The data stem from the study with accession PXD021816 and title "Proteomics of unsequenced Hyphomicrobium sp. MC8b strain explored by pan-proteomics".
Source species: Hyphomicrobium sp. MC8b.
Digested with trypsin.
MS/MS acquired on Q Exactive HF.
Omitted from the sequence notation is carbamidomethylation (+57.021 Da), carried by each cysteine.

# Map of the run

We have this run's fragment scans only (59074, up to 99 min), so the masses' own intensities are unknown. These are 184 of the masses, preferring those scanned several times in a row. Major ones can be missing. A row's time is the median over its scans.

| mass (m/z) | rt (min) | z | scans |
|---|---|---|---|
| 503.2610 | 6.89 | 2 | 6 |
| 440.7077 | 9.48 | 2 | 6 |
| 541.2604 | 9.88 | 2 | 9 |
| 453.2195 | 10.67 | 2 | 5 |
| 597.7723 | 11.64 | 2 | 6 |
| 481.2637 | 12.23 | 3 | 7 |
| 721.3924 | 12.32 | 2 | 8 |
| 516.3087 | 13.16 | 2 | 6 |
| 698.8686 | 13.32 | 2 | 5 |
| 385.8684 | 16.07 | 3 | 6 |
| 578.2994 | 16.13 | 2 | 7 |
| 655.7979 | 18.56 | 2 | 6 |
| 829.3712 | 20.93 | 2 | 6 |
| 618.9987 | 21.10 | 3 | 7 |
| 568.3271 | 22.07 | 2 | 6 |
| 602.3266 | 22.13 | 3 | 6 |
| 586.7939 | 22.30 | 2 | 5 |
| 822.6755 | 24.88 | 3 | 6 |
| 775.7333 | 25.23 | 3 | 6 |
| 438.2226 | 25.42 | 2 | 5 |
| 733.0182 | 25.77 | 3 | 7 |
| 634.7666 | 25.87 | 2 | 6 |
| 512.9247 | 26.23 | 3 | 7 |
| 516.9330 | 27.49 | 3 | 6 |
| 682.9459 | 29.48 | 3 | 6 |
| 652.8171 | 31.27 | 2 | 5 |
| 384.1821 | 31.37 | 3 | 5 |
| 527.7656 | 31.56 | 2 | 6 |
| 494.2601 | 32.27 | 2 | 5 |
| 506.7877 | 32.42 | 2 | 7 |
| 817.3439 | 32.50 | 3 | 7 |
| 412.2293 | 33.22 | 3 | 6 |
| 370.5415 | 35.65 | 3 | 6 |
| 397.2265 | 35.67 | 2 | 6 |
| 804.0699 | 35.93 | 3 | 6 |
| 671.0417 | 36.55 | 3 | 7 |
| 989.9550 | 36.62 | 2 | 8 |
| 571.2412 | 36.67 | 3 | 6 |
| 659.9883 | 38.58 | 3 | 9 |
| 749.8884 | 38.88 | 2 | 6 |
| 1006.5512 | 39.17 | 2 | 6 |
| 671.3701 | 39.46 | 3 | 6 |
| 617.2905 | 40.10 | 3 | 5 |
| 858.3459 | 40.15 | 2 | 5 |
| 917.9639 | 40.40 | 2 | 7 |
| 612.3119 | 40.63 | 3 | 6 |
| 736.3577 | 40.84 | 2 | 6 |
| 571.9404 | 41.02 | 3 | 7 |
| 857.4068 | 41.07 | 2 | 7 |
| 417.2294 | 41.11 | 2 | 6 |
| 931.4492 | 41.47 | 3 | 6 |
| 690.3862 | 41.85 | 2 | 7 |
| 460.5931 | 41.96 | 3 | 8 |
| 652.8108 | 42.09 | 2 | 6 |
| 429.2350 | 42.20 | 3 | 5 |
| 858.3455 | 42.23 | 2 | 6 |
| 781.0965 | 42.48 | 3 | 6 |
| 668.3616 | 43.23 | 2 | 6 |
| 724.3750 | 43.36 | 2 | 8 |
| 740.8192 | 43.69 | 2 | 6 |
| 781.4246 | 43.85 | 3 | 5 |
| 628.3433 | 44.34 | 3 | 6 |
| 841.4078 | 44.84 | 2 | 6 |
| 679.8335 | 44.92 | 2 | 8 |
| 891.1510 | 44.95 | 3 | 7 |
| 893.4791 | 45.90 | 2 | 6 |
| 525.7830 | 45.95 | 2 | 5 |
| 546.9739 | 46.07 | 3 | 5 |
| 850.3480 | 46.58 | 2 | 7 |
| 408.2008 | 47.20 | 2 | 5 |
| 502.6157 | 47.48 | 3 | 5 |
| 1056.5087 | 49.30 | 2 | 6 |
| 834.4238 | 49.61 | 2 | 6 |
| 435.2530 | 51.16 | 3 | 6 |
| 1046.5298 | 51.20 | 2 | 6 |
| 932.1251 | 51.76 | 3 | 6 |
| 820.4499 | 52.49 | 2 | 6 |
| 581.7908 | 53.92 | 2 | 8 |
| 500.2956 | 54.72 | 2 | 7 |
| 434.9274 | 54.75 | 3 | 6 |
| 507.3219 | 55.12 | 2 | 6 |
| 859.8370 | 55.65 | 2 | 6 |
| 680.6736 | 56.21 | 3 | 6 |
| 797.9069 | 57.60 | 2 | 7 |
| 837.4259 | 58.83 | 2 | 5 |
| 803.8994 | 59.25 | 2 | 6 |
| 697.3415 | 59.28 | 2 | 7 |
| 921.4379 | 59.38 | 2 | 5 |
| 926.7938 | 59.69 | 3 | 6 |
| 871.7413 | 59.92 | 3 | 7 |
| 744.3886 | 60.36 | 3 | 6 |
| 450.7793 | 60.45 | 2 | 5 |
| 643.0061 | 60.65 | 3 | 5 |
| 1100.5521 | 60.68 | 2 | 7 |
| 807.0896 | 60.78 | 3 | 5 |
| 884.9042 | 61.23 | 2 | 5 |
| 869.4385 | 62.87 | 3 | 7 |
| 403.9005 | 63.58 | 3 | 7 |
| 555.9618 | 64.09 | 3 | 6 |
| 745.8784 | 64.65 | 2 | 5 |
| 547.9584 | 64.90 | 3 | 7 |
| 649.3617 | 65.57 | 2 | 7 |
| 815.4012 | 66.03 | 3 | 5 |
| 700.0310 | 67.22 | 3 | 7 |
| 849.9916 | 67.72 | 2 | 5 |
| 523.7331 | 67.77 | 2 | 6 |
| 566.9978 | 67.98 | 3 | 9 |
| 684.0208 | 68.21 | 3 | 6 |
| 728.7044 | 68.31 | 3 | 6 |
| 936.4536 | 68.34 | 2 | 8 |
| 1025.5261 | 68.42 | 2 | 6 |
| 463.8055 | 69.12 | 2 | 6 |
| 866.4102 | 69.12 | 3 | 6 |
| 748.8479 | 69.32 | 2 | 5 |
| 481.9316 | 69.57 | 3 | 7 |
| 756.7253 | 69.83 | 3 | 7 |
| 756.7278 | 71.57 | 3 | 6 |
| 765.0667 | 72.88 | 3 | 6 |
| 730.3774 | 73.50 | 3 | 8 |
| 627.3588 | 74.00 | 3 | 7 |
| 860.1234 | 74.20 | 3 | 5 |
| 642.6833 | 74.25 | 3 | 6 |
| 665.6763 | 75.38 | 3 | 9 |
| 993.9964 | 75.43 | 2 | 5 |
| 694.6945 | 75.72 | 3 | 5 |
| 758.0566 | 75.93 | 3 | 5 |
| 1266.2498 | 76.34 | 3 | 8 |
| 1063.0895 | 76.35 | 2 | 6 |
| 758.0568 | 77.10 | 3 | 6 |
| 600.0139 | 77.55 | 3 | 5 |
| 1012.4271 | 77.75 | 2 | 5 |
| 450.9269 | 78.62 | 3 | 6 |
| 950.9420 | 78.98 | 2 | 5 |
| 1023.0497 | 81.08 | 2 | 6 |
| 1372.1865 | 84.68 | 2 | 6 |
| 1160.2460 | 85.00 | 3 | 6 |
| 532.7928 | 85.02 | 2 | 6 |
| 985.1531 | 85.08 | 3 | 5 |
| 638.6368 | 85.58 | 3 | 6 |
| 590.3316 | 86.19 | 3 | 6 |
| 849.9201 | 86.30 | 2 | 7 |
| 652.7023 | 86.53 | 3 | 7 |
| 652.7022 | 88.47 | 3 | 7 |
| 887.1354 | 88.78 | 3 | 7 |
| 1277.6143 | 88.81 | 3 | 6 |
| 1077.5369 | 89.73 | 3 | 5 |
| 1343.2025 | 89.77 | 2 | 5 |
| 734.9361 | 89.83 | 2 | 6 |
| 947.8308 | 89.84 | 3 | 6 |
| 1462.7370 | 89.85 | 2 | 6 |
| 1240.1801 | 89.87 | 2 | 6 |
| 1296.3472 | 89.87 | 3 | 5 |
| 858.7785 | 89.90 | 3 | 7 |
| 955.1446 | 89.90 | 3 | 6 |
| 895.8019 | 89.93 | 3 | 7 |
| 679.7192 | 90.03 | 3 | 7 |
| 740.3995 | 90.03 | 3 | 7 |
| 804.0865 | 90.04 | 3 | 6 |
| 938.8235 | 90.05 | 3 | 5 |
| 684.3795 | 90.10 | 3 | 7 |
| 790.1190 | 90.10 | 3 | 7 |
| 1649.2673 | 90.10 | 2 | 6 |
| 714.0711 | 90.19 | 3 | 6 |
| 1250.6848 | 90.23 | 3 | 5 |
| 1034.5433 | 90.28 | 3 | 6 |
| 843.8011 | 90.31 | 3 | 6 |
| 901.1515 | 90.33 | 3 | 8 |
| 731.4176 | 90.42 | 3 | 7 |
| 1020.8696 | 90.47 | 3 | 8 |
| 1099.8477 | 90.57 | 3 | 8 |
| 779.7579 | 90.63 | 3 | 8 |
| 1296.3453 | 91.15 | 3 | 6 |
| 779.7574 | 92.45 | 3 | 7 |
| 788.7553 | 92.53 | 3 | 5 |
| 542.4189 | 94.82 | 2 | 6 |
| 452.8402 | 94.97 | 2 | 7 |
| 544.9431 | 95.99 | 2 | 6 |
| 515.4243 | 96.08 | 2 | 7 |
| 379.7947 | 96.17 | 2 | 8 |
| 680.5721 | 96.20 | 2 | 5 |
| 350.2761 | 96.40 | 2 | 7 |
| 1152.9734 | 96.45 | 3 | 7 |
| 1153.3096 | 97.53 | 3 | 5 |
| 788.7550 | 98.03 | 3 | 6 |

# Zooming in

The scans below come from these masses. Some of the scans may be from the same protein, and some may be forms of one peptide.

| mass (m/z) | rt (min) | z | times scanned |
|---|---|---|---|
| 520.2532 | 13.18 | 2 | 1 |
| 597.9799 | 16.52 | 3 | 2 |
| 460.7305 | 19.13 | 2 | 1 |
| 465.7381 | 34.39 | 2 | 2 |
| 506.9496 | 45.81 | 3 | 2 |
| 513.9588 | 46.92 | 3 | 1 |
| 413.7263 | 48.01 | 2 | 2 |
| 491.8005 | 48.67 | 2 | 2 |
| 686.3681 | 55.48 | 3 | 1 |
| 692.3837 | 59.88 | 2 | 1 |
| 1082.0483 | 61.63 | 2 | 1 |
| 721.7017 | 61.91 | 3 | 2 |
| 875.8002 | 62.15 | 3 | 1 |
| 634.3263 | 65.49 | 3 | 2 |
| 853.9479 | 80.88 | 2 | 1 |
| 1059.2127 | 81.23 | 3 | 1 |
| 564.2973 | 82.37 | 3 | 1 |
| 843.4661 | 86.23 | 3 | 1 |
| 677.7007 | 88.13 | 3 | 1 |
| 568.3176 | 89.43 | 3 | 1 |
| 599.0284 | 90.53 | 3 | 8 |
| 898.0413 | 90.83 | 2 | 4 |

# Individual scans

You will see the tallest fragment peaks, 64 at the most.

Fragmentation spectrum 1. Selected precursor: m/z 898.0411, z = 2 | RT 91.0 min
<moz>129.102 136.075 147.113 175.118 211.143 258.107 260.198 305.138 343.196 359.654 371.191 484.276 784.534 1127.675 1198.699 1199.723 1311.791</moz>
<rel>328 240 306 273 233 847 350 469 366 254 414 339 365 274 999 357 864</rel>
Best candidate: AADLLIADLDRLLAALK, probability 99%
Fragment matches:
mz,ion
1198.699,y11
1311.791,y12
258.107,b3
371.191,b4
343.196,a4
784.534,y7
260.198,y2
484.276,b5
129.102,y1-H2O
147.113,y1
1127.675,y10

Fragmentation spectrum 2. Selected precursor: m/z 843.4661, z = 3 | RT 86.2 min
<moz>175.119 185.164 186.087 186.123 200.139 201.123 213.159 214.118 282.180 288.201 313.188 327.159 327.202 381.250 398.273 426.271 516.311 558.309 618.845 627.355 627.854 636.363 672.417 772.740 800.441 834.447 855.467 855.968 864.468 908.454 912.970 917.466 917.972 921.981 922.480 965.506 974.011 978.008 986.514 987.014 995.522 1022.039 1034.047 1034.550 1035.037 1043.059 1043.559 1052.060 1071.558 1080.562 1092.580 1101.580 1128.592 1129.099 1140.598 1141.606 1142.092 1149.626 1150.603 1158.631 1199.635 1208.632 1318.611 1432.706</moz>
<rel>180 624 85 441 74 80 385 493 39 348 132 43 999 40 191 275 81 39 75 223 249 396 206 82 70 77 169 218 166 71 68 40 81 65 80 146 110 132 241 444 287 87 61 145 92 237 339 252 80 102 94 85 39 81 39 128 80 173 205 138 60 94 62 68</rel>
Best candidate: IVNVIFDEIVDALSRGDRVELR, probability 98%
Fragment matches:
mz,ion
327.202,b3
185.164,a2
214.118,internal VN
987.014,y17-NH3²⁺
186.123,internal VN-CO
636.363,y11²⁺
213.159,b2
288.201,y2
1043.559,b9
995.522,y17²⁺
426.271,b4
1052.060,y18²⁺
627.854,y11-NH3²⁺
986.514,y17-H2O²⁺
1043.059,y18-H2O²⁺
627.355,y11-H2O²⁺
855.968,y15-NH3²⁺
672.417,y5
398.273,a4
175.119,y1
1149.626,y20-H2O²⁺
855.467,y15-H2O²⁺
864.468,y15²⁺
1158.631,y20²⁺
313.188,internal VNV
1092.580,y19-H2O²⁺
1101.580,y19²⁺
516.311,y4
922.480,y16²⁺ M+1
201.123,internal LS
834.447,b15-NH3²⁺
912.970,y16-H2O²⁺
921.981,y16²⁺
1199.635,y21-NH3²⁺

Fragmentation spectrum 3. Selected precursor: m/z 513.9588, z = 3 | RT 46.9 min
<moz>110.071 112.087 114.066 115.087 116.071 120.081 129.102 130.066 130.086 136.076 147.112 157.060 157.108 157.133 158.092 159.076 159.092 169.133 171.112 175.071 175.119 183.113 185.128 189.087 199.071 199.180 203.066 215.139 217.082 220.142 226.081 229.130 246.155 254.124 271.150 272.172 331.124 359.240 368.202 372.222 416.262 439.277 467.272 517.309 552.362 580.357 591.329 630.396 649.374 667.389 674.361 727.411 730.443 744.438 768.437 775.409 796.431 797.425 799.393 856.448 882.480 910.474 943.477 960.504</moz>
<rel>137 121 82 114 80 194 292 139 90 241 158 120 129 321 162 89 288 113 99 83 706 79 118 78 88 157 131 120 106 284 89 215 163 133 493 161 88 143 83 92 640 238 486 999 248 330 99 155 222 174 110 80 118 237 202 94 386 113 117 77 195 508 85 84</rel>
Best candidate: RNPVLSENLTGLAR, probability 99%
Fragment matches:
mz,ion
517.309,y5
175.119,y1
416.262,y4
910.474,b8
271.150,b2
467.272,b4
796.431,b7
580.357,b5
157.133,internal LA-CO
552.362,a5
439.277,a4
744.438,y7
649.374,b6-H2O
229.130,y2-NH3
768.437,a7
882.480,a8
667.389,b6
246.155,y2
158.092,y1-NH3
630.396,y6
359.240,y3
254.124,b2-NH3
157.108,y1-H2O
112.087,imm. R-NH3
215.139,internal LT
185.128,internal LA
217.082,internal SE
171.112,internal GL
159.076,internal TG
331.124,internal SEN
199.071,internal SE-H2O
943.477,y9-NH3
960.504,y9
368.202,b3
727.411,y7-NH3
189.087,internal SE-CO
856.448,y8-NH3

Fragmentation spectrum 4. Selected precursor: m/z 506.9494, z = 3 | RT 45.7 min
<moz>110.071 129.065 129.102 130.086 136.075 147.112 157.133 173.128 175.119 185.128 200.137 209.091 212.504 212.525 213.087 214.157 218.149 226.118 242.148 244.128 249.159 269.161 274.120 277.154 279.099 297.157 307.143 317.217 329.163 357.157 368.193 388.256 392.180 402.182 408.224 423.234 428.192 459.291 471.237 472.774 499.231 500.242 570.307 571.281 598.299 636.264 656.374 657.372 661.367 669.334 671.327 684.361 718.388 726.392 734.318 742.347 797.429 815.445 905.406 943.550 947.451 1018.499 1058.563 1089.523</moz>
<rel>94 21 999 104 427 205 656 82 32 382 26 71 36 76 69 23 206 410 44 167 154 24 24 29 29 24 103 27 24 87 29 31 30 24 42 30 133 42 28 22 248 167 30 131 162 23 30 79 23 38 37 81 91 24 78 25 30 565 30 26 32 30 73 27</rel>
Best candidate: LALYDKPGAMAAVAK, probability 99%
Fragment matches:
mz,ion
129.102,y1-H2O
157.133,a2
815.445,y9
136.075,imm. Y
226.118,internal PGA
185.128,b2
499.231,internal PGAMAA
218.149,y2
147.112,y1
244.128,internal DK
249.159,internal LY-CO
428.192,internal PGAMA
130.086,y1-NH3
718.388,y8
357.157,internal PGAM
1058.563,y11
242.148,internal AAV
408.224,y9²⁺
459.291,y5
388.256,y4
392.180,internal LYD
277.154,internal LY
279.099,internal YD
317.217,y3
200.137,y2-H2O
274.120,internal AMA
661.367,y7
129.065,internal GA

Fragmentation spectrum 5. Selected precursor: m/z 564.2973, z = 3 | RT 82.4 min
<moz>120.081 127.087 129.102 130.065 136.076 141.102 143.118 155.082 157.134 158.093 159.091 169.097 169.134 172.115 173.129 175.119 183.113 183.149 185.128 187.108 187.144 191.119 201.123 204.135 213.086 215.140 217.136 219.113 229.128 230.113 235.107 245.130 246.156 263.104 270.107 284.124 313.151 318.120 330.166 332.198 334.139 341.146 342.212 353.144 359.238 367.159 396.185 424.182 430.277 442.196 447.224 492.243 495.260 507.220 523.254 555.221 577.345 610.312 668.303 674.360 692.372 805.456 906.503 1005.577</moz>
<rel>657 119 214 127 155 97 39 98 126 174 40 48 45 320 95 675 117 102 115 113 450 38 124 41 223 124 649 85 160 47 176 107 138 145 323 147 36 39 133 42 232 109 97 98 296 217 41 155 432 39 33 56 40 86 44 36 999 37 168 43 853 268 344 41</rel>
Best candidate: MIGPDATVTLDFALAR, probability 99%
Fragment matches:
mz,ion
577.345,y5
692.372,y6
175.119,y1
120.081,imm. F
217.136,a2
187.144,internal TL-CO
430.277,y4
906.503,y8
270.107,internal GPD
359.238,y3
805.456,y7
334.139,internal DFA
213.086,internal PD
235.107,internal DF-CO
158.093,y1-NH3
668.303,b7-H2O
229.128,y2-NH3
284.124,internal PDA
263.104,internal DF
246.156,y2
330.166,internal TLD
157.134,internal AL-CO
201.123,internal TV
215.140,internal TL
127.087,internal GP-CO
183.113,internal TV-H2O
185.128,internal AL
341.146,internal GPDA
245.130,b2
155.082,internal GP
342.212,y3-NH3
173.129,internal TV-CO
219.113,internal FA
674.360,y6-H2O
332.198,internal FAL
1005.577,y9
191.119,internal FA-CO
447.224,internal LDFA

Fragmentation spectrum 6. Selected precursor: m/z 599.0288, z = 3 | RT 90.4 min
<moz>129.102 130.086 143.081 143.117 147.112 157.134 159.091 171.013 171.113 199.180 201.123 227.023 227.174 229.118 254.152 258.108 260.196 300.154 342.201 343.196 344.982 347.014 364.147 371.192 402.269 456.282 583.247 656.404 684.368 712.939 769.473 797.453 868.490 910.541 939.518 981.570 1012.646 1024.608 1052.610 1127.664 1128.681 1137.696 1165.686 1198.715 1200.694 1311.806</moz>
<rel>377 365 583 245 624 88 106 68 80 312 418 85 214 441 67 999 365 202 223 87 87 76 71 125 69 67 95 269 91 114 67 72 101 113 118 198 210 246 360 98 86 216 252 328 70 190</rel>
Same neutral mass as scan 1, in a different charge state. Shared peaks include that scan's b3, b4, y1, y2, y10, y11 and y12.
Best candidate: AADLLIADLDRLLAALK, probability 99%
Fragment matches:
mz,ion
258.108,b3
147.112,y1
143.081,b2
229.118,internal DL
201.123,internal DL-CO
129.102,y1-H2O
260.196,y2
130.086,y1-NH3
1198.715,y11
199.180,internal LL-CO
656.404,y12²⁺
342.201,internal DLL
227.174,internal LL
1012.646,y9
300.154,internal ADL
1311.806,y12
371.192,b4
712.939,y13²⁺
1127.664,y10
343.196,a4
402.269,y4

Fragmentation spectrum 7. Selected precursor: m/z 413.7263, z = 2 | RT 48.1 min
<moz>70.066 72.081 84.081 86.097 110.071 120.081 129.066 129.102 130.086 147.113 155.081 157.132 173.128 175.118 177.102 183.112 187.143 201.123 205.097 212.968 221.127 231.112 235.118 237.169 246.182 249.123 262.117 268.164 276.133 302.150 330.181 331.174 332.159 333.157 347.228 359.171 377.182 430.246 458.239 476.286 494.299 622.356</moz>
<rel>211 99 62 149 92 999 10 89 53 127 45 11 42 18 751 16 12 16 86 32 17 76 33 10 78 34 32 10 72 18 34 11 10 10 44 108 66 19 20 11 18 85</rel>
Best candidate: GFGAFTVK, probability 99%
Fragment matches:
mz,ion
120.081,imm. F
177.102,a2
147.113,y1
72.081,imm. V
129.102,y1-H2O
205.097,b2
622.356,y6
246.182,y2
231.112,internal FT-H2O
276.133,internal FGA
377.182,internal GAFT
84.081,imm. K-NH3
130.086,y1-NH3
347.228,y3
173.128,internal TV-CO
249.123,internal FT
262.117,b3
494.299,y4
221.127,internal FT-CO
183.112,internal TV-H2O
201.123,internal TV
476.286,y4-H2O
333.157,b4
129.066,internal GA

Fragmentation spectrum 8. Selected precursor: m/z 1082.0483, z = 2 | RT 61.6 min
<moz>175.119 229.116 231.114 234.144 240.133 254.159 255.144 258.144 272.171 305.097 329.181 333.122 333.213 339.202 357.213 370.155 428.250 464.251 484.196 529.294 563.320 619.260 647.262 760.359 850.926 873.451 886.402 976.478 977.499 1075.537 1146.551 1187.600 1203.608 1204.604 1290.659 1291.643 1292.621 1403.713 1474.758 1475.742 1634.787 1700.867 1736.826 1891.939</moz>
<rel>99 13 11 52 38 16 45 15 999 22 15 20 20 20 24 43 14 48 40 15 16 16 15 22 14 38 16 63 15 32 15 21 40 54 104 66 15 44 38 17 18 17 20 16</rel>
Best candidate: KEVATCAISGAVGTFANVDPR, probability 99%
Fragment matches:
mz,ion
272.171,y2
1290.659,y13
175.119,y1
976.478,y9
1204.604,y12 M+1
255.144,y2-NH3
1403.713,y14
1203.608,y12
240.133,b2-H2O
1474.758,y15
873.451,b8
1075.537,y10
357.213,b3
760.359,b7
1187.600,b12
333.122,internal ATC
339.202,b3-H2O
1634.787,y16
1475.742,b15-NH3
254.159,y2-H2O
1891.939,b19
329.181,internal AISG
258.144,b2
529.294,b5
428.250,b4
229.116,internal EV

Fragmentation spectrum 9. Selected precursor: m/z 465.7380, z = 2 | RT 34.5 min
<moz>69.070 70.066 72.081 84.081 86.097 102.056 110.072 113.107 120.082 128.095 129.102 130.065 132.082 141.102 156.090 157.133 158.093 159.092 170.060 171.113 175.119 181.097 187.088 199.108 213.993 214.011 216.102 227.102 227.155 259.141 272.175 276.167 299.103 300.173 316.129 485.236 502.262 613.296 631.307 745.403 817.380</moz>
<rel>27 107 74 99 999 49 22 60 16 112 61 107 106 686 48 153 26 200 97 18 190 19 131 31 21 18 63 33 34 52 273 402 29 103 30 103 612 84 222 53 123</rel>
Best candidate: IWEPETR, probability 98%
Fragment matches:
mz,ion
86.097,imm. L/I
502.262,y4
276.167,y2
272.175,a2
631.307,y5
159.092,imm. W
175.119,y1
817.380,y6
70.066,imm. P
485.236,y4-NH3
300.173,b2
613.296,y5-H2O
259.141,y2-NH3
102.056,imm. E
227.102,internal EP
199.108,internal EP-CO
316.129,internal WE
158.093,y1-NH3

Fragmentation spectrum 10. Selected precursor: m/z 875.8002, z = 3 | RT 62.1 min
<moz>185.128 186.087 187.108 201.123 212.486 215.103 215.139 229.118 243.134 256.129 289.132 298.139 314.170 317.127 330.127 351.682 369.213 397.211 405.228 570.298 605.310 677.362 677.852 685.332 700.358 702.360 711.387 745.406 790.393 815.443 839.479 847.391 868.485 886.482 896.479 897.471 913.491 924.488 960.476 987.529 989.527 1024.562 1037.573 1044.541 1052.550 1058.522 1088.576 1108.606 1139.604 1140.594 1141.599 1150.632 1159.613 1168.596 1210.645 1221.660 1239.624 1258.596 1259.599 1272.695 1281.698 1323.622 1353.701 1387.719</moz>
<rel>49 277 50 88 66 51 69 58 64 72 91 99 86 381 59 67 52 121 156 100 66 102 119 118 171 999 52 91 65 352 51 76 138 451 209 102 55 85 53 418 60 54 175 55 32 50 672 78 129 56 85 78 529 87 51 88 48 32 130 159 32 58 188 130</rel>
Best candidate: no peptide assigned

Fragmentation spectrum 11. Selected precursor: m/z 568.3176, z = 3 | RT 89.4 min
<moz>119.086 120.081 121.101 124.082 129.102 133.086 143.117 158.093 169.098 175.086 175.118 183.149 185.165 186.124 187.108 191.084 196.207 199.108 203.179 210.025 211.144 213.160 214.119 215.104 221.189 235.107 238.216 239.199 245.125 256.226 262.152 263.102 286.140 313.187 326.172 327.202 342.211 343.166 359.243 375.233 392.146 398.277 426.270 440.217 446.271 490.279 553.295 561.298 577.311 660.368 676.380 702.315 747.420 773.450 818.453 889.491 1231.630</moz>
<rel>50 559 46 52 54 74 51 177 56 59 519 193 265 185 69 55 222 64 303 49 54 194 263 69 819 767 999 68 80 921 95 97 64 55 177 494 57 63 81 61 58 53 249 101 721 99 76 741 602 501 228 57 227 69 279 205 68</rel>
Relative to scan 2, this peptide measures about 825.45 Da lighter. Recurring here: that scan's b2, b3, b4 and y1.
Best candidate: IVNVIFDEIVDALSR, probability 99%
Fragment matches:
mz,ion
561.298,y5
446.271,y4
120.081,imm. F
175.118,y1
660.368,y6
327.202,b3
185.165,a2
426.270,b4
213.160,b2
158.093,y1-NH3
262.152,y2
245.125,y2-NH3
773.450,y7
286.140,internal VDA
375.233,y3
392.146,internal FDE
313.187,internal VNV
398.277,a4

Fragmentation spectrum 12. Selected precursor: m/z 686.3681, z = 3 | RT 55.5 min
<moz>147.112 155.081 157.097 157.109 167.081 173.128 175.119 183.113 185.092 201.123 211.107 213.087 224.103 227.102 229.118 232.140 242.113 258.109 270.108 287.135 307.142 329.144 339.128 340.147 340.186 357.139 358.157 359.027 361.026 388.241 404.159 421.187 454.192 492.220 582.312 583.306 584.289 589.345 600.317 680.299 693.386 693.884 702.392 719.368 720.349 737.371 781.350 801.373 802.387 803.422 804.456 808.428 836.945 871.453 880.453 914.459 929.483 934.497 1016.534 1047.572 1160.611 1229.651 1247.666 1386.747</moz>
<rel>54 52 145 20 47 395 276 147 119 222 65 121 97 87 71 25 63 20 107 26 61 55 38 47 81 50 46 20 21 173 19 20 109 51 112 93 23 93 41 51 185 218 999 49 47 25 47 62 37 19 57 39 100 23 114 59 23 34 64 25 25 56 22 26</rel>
Best candidate: SLPSGPDPELLTLHPDGRR, probability 90%
Fragment matches:
mz,ion
702.392,y12²⁺
173.128,a2
175.119,y1
201.123,b2
693.884,y12-NH3²⁺
693.386,y12-H2O²⁺
388.241,y3
183.113,b2-H2O
157.097,internal PS-CO
213.087,internal PD
185.092,internal PS
880.453,y16²⁺
582.312,y5-H2O
454.192,internal PSGPD
270.108,internal GPD
836.945,y15²⁺
224.103,internal PSG-H2O
583.306,y5-NH3
589.345,y10²⁺
227.102,internal PE
340.186,internal PEL
242.113,internal PSG
155.081,internal GP
357.139,internal SGPD
719.368,y6-H2O
167.081,internal PS-H2O
720.349,y6-NH3
600.317,y5
808.428,y14²⁺
934.497,y8-NH3
1386.747,y12-NH3
737.371,y6
1047.572,y9-NH3
871.453,y16-H2O²⁺
157.109,y1-H2O

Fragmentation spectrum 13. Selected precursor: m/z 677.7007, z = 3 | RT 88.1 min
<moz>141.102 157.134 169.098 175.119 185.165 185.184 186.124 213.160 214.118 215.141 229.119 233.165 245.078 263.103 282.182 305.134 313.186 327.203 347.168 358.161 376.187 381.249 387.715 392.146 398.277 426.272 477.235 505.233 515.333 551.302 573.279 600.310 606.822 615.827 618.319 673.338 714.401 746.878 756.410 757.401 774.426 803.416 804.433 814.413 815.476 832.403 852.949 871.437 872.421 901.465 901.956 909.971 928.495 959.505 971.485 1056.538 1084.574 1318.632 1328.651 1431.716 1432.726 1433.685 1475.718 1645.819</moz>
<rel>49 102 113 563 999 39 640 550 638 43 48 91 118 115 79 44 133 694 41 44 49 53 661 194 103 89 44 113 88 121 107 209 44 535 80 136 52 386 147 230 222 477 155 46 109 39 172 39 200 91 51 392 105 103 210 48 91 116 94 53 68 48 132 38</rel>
Compared with scan 11, this peptide measures about 328.15 Da heavier. Shared peaks include scan 11's b2, b3, b4 and y1. Moved by the same mass: that scan's y4 to 774.426 (y7 here).
Best candidate: IVNVIFDEIVDALSRGDR, probability 99%
Fragment matches:
mz,ion
185.165,a2
327.203,b3
387.715,y7²⁺
186.124,internal VN-CO
214.118,internal VN
175.119,y1
213.160,b2
615.827,y11²⁺
803.416,y14²⁺
909.971,y16²⁺
746.878,y13²⁺
757.401,y7-NH3
774.426,y7
971.485,y9-NH3
872.421,y8-NH3
392.146,internal FDE
852.949,y15²⁺
756.410,y7-H2O
673.338,y12²⁺
313.186,internal VNV
1475.718,y13-NH3
551.302,y10²⁺
245.078,internal DE
263.103,internal FD
505.233,internal IFDE
573.279,y5-NH3
398.277,a4
959.505,y17²⁺
1328.651,y12-NH3
1084.574,y10-NH3
901.465,y16-NH3²⁺
426.272,b4
376.187,internal IFD
358.161,internal DEI
606.822,y11-H2O²⁺
347.168,y3
871.437,y8-H2O

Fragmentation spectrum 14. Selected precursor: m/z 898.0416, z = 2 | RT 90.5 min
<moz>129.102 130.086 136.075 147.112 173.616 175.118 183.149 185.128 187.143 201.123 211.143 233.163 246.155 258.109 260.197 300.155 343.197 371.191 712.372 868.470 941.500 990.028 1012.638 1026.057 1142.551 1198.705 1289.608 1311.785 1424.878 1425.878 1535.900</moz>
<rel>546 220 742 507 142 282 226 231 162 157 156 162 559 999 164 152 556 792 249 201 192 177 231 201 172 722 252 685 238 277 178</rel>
Same precursor as scan 1 and at about the same time. Shared peaks include scan 1's b3, b4, y1, y2, y11 and y12.
Best candidate: AADLLIADLDRLLAALK, probability 90%
Fragment matches:
mz,ion
258.109,b3
371.191,b4
1198.705,y11
1311.785,y12
343.197,a4
129.102,y1-H2O
147.112,y1
1425.878,y13 M+1
1424.878,y13
185.128,internal IA
1012.638,y9
130.086,y1-NH3
1535.900,b15
260.197,y2
300.155,internal ADL

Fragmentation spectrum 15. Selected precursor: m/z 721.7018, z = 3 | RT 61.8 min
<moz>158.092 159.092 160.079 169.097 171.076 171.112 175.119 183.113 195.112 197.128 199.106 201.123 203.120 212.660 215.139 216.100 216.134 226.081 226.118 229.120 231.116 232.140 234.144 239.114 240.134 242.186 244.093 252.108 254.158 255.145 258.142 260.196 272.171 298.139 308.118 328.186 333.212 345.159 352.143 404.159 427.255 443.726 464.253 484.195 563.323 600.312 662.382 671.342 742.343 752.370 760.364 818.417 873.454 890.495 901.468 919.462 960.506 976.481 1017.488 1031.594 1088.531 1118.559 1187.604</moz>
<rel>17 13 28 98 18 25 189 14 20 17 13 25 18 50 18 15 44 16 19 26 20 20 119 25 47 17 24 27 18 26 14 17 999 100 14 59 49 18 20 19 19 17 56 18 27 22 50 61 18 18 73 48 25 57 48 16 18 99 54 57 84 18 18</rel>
Same neutral mass as scan 8, in a different charge state and at about the same time. The peaks in common include scan 8's b2, b7, b8, b12, y1, y2 and y9.
Best candidate: KEVATCAISGAVGTFANVDPR, probability 99%
Fragment matches:
mz,ion
272.171,y2
175.119,y1
976.481,y9
1088.531,b11
760.364,b7
671.342,y6
1017.488,b10
818.417,y7
901.468,y8-H2O
240.134,b2-H2O
255.145,y2-NH3
229.120,internal EV
171.112,internal VA
201.123,internal IS
873.454,b8
600.312,y5
404.159,internal ATCA
254.158,y2-H2O
1187.604,b12
345.159,internal CAI
742.343,b7-H2O
158.092,y1-NH3
919.462,y8
216.100,internal SGA
183.113,internal IS-H2O
258.142,b2

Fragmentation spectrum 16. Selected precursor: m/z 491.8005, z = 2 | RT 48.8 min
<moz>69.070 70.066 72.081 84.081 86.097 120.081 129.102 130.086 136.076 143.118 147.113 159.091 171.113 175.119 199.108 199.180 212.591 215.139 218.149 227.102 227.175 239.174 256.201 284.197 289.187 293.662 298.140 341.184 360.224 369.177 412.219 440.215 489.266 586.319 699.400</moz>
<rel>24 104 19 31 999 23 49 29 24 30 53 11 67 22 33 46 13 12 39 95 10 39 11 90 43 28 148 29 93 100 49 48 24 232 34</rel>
Best candidate: IGIIPEAAAK, probability 99%
Fragment matches:
mz,ion
86.097,imm. L/I
586.319,y6
298.140,internal PEA
70.066,imm. P
369.177,internal PEAA
227.102,internal PE
360.224,y4
284.197,b3
171.113,b2
147.113,y1
129.102,y1-H2O
440.215,internal PEAAA
199.180,internal II-CO
289.187,y3
218.149,y2
699.400,y7
199.108,internal PE-CO
84.081,imm. K-NH3
143.118,a2
130.086,y1-NH3
293.662,y6²⁺
489.266,y5
256.201,a3
227.175,internal II

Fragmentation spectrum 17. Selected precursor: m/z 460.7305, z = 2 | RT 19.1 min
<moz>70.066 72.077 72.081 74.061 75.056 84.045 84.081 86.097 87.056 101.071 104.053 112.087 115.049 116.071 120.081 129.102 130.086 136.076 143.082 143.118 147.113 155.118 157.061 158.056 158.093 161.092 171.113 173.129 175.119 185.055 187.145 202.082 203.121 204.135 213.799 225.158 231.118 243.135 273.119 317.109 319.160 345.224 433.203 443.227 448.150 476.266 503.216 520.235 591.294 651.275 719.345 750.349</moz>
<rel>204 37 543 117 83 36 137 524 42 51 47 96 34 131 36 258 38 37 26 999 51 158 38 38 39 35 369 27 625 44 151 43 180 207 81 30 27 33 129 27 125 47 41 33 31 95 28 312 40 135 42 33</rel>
Best candidate: GIVMSNDGK, probability 99%
Fragment matches:
mz,ion
143.118,a2
72.081,imm. V
86.097,imm. L/I
171.113,b2
520.235,y5
129.102,y1-H2O
204.135,y2
84.081,imm. K-NH3
651.275,y6
319.160,y3
147.113,y1
104.053,imm. M
202.082,internal SN
87.056,imm. N
433.203,y4
130.086,y1-NH3
750.349,y7
448.150,internal MSND
503.216,y5-NH3
317.109,internal SND

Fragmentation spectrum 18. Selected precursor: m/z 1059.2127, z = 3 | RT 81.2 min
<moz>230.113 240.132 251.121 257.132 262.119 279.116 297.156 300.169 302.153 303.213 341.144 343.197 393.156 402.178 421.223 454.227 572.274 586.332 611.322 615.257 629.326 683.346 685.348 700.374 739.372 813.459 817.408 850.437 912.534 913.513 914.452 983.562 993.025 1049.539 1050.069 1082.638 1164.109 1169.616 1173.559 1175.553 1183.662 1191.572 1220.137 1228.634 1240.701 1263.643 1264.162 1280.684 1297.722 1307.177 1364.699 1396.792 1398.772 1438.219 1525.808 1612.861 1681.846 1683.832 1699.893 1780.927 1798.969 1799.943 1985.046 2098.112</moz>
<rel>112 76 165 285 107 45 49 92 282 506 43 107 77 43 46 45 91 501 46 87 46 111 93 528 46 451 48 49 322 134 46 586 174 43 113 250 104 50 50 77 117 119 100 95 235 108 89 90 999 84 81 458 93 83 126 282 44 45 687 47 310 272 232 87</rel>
Best candidate: VAMFNSAQTQLWVSSEVGGTVAVINPADRK, probability 99%
Fragment matches:
mz,ion
1297.722,y13
1699.893,y17
983.562,y9
700.374,y6
303.213,y2
586.332,y5
1396.792,y14
813.459,y7
912.534,y8
1798.969,y18
302.153,b3
1612.861,y16
1082.638,y10
1240.701,y12
1985.046,y19
993.025,y19²⁺
251.121,internal MF-CO
1191.572,b11
230.113,internal QT
683.346,y6-NH3
262.119,internal FN
343.197,internal TQL
1164.109,y22²⁺
300.169,internal LW
1280.684,y13-NH3
2098.112,y20
1307.177,y25²⁺
393.156,internal MFN
1173.559,b11-H2O
279.116,internal MF

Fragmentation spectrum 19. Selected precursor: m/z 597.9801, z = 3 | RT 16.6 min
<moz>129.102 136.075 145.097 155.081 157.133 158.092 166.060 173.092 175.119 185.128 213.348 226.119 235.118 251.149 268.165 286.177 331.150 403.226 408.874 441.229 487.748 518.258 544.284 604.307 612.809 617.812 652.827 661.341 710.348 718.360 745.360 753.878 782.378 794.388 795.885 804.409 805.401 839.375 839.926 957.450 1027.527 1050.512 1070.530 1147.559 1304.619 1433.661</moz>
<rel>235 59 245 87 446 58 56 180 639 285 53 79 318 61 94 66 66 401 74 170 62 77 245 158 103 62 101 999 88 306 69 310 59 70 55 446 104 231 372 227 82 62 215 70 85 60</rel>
Best candidate: IATANPHLYHRDVER, probability 99%
Fragment matches:
mz,ion
661.341,y10²⁺
175.119,y1
804.409,y13²⁺
157.133,a2
403.226,y3
839.926,y14²⁺
235.118,internal PH
753.878,y12²⁺
718.360,y11²⁺
185.128,b2
544.284,y8²⁺
145.097,internal AT-CO
957.450,y7-NH3
1070.530,y8-NH3
173.092,internal AT
604.307,y9-NH3²⁺
612.809,y9²⁺
652.827,y10-NH3²⁺
268.165,b3-H2O
155.081,internal AT-H2O
518.258,y4
794.388,y6-NH3
745.360,y12-NH3²⁺
286.177,b3
487.748,y7²⁺
251.149,internal HL
136.075,imm. Y
158.092,y1-NH3
795.885,y13-NH3²⁺

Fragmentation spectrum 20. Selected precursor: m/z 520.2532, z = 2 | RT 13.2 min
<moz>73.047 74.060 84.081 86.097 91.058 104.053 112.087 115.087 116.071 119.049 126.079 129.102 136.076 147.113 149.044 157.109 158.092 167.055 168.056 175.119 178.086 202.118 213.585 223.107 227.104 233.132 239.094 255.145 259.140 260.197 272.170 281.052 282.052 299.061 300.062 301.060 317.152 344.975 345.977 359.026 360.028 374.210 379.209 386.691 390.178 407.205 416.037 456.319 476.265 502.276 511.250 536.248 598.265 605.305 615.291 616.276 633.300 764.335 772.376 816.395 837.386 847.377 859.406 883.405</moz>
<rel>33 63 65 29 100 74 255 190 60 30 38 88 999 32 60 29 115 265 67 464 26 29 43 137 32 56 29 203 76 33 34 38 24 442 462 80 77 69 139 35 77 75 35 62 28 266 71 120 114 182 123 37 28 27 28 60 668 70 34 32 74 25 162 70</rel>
Best candidate: YSRPEMTR, probability 99%
Fragment matches:
mz,ion
136.076,imm. Y
633.300,b5
175.119,y1
407.205,b3
112.087,imm. R-NH3
859.406,y7-NH3
223.107,a2
511.250,prec-H2O²⁺
158.092,y1-NH3
317.152,b5²⁺
259.140,y2-NH3
104.053,imm. M
764.335,b6
74.060,imm. T
386.691,y6-NH3²⁺
616.276,b5-NH3
536.248,y4
379.209,a3
772.376,y6-NH3
227.104,internal PE
157.109,y1-H2O
615.291,b5-H2O
390.178,b3-NH3
605.305,a5
847.377,b7-H2O

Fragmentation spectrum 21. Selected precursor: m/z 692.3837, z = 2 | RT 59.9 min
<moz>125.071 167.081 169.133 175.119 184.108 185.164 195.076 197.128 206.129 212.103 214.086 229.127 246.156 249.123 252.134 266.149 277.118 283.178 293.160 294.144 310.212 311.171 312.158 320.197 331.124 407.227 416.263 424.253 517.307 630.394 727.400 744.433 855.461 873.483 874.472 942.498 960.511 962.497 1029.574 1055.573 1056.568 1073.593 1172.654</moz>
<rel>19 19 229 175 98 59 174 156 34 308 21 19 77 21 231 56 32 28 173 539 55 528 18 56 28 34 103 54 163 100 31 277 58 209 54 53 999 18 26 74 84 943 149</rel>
Compared with scan 3, the neutral mass is about 156.10 Da lighter. The peaks in common include that scan's y1, y2, y4, y5, y6, y7 and y9. Shifted by that mass: scan 3's b3 to 212.103 (b2 here), b4 to 311.171 (b3 here), b5 to 424.253 (b4 here).
Best candidate: NPVLSENLTGLAR, probability 99%
Fragment matches:
mz,ion
960.511,y9
1073.593,y10
294.144,b3-NH3
311.171,b3
212.103,b2
744.433,y7
169.133,internal PV-CO
873.483,y8
175.119,y1
195.076,b2-NH3
293.160,b3-H2O
517.307,y5
197.128,internal PV
1172.654,y11
416.263,y4
630.394,y6
184.108,a2
1056.568,y10-NH3
246.156,y2
1055.573,y10-H2O
855.461,y8-H2O
310.212,internal PVL
424.253,b4
942.498,y9-H2O
407.227,b4-NH3
727.400,y7-NH3
331.124,internal SEN
283.178,a3
229.127,y2-NH3

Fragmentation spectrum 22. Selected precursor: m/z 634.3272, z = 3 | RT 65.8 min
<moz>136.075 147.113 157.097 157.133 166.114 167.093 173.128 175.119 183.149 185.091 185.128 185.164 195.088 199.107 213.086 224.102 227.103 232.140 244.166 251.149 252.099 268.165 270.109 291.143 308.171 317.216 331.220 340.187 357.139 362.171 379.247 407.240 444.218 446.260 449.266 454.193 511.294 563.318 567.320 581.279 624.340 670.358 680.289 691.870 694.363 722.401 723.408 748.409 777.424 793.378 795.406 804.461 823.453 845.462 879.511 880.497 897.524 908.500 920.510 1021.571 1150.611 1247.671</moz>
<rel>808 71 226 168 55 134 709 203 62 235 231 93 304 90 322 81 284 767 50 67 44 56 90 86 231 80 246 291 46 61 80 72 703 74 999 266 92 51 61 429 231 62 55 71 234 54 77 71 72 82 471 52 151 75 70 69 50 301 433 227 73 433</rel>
Relative to scan 12, this peptide measures about 156.12 Da lighter. Shared peaks include scan 12's y1. Moved by the same mass, divided by the ion's charge: that scan's y10²⁺ to 511.294 (y9²⁺ here), y12²⁺ to 624.340 (y11²⁺ here).
Best candidate: SLPSGPDPELLTLHPDGR, probability 90%
Fragment matches:
mz,ion
232.140,y2
173.128,a2
444.218,y4
795.406,y7
1247.671,y11
581.279,y5
908.500,y8
340.187,internal PEL
454.193,internal PSGPD
694.363,y6
624.340,y11²⁺
1021.571,y9
175.119,y1
511.294,y9²⁺
270.109,internal GPD
291.143,y5²⁺
1150.611,y10
357.139,internal SGPD

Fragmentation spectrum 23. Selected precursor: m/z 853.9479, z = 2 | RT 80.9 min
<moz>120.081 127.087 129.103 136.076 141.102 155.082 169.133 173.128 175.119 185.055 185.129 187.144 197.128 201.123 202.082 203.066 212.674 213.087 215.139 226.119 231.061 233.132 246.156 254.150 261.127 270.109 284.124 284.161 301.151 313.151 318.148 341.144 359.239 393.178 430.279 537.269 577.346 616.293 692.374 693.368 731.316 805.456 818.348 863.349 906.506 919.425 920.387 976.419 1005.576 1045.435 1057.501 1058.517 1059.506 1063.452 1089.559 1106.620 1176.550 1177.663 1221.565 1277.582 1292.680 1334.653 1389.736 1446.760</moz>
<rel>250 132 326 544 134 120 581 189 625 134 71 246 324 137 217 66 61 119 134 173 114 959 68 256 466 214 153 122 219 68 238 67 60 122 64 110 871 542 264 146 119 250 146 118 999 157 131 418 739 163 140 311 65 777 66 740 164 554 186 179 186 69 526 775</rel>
Relative to scan 5, this peptide measures about 16.01 Da heavier. Recurring here: scan 5's y2, y3, y4, y5, y6, y7, y8 and y9.
Best candidate: M[Oxidation]IGPDATVTLDFALAR, probability 90%
Fragment matches:
mz,ion
906.506,y8
233.132,a2
577.346,y5
1446.760,y14
1106.620,y10
1005.576,y9
175.119,y1
1177.663,y11
1389.736,y13
261.127,b2
197.128,b2-CH4SO
692.374,y6
254.150,b3-CH4SO
120.081,imm. F
805.456,y7
187.144,internal TL-CO
318.148,b3
270.109,internal GPD
173.128,internal TV-CO
1292.680,y12
284.124,internal PDA
201.123,internal TV
215.139,internal TL
127.087,internal GP-CO
155.082,internal GP
213.087,internal PD
537.269,b6-CH4SO
185.129,internal AL
246.156,y2
341.144,internal GPDA
430.279,y4
359.239,y3

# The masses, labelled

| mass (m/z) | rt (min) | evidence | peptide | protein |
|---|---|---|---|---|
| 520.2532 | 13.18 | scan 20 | YSRPEMTR | Adenylosuccinate lyase (A0A1I7N3M6) |
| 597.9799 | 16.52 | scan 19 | IATANPHLYHRDVER | ihfB |
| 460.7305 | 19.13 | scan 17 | GIVMSNDGK | 40-residue YVTN family beta-propeller repeat protein (N0B4L4) |
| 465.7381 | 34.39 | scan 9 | IWEPETR | Adenylosuccinate lyase (A0A1I7N3M6) |
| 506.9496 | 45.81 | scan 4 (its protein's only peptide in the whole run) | LALYDKPGAMAAVAK | Homoserine dehydrogenase (N0B3T6) (rests on one peptide) |
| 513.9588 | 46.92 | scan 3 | RNPVLSENLTGLAR | Adenylosuccinate lyase (A0A1I7N3M6) |
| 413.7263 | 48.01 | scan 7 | GFGAFTVK | ihfB |
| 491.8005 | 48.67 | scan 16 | IGIIPEAAAK | Adenylosuccinate lyase (A0A1I7N3M6) |
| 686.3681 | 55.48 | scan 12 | SLPSGPDPELLTLHPDGRR | 40-residue YVTN family beta-propeller repeat protein (N0B4L4) |
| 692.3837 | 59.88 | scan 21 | NPVLSENLTGLAR | Adenylosuccinate lyase (A0A1I7N3M6) |
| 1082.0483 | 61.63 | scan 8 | KEVATCAISGAVGTFANVDPR | Adenylosuccinate lyase (A0A1I7N3M6) |
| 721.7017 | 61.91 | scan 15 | KEVATCAISGAVGTFANVDPR | Adenylosuccinate lyase (A0A1I7N3M6) |
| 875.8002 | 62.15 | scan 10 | unassigned | - |
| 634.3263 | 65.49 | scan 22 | SLPSGPDPELLTLHPDGR | 40-residue YVTN family beta-propeller repeat protein (N0B4L4) |
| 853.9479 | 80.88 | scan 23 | M[Oxidation]IGPDATVTLDFALAR | Adenylosuccinate lyase (A0A1I7N3M6) |
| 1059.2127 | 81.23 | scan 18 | VAMFNSAQTQLWVSSEVGGTVAVINPADRK | a variant or close relative of 40-residue YVTN family beta-propeller repeat protein (N0B4L4) |
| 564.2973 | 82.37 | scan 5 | MIGPDATVTLDFALAR | Adenylosuccinate lyase (A0A1I7N3M6) |
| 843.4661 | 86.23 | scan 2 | IVNVIFDEIVDALSRGDRVELR | ihfB |
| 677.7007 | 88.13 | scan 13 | IVNVIFDEIVDALSRGDR | ihfB |
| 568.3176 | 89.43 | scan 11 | IVNVIFDEIVDALSR | ihfB |
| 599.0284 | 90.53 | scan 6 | AADLLIADLDRLLAALK | Adenylosuccinate lyase (A0A1I7N3M6) |
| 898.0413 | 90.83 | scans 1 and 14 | AADLLIADLDRLLAALK | Adenylosuccinate lyase (A0A1I7N3M6) |

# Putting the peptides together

- Scans 1, 3, 5, 6, 8, 9, 14, 15, 16, 20, 21 and 23: 8 peptides of Adenylosuccinate lyase (SAMN04488557_1209, A0A1I7N3M6, Hyphomicrobium facile). These scans cover residues 5-19, 37-46, 112-128, 176-196, 272-285 and 314-329 of its 435 residues.
- Scans 2, 7, 11, 13 and 19: 5 peptides of Integration host factor subunit beta (ihfB, A0A1I7MV23, Hyphomicrobium facile). These scans cover residues 10-54 of its 98 residues.
- Scans 12, 17, 18 and 22: 4 peptides of 40-residue YVTN family beta-propeller repeat protein (HYPDE_31343, N0B4L4, Hyphomicrobium denitrificans) or of its close relatives.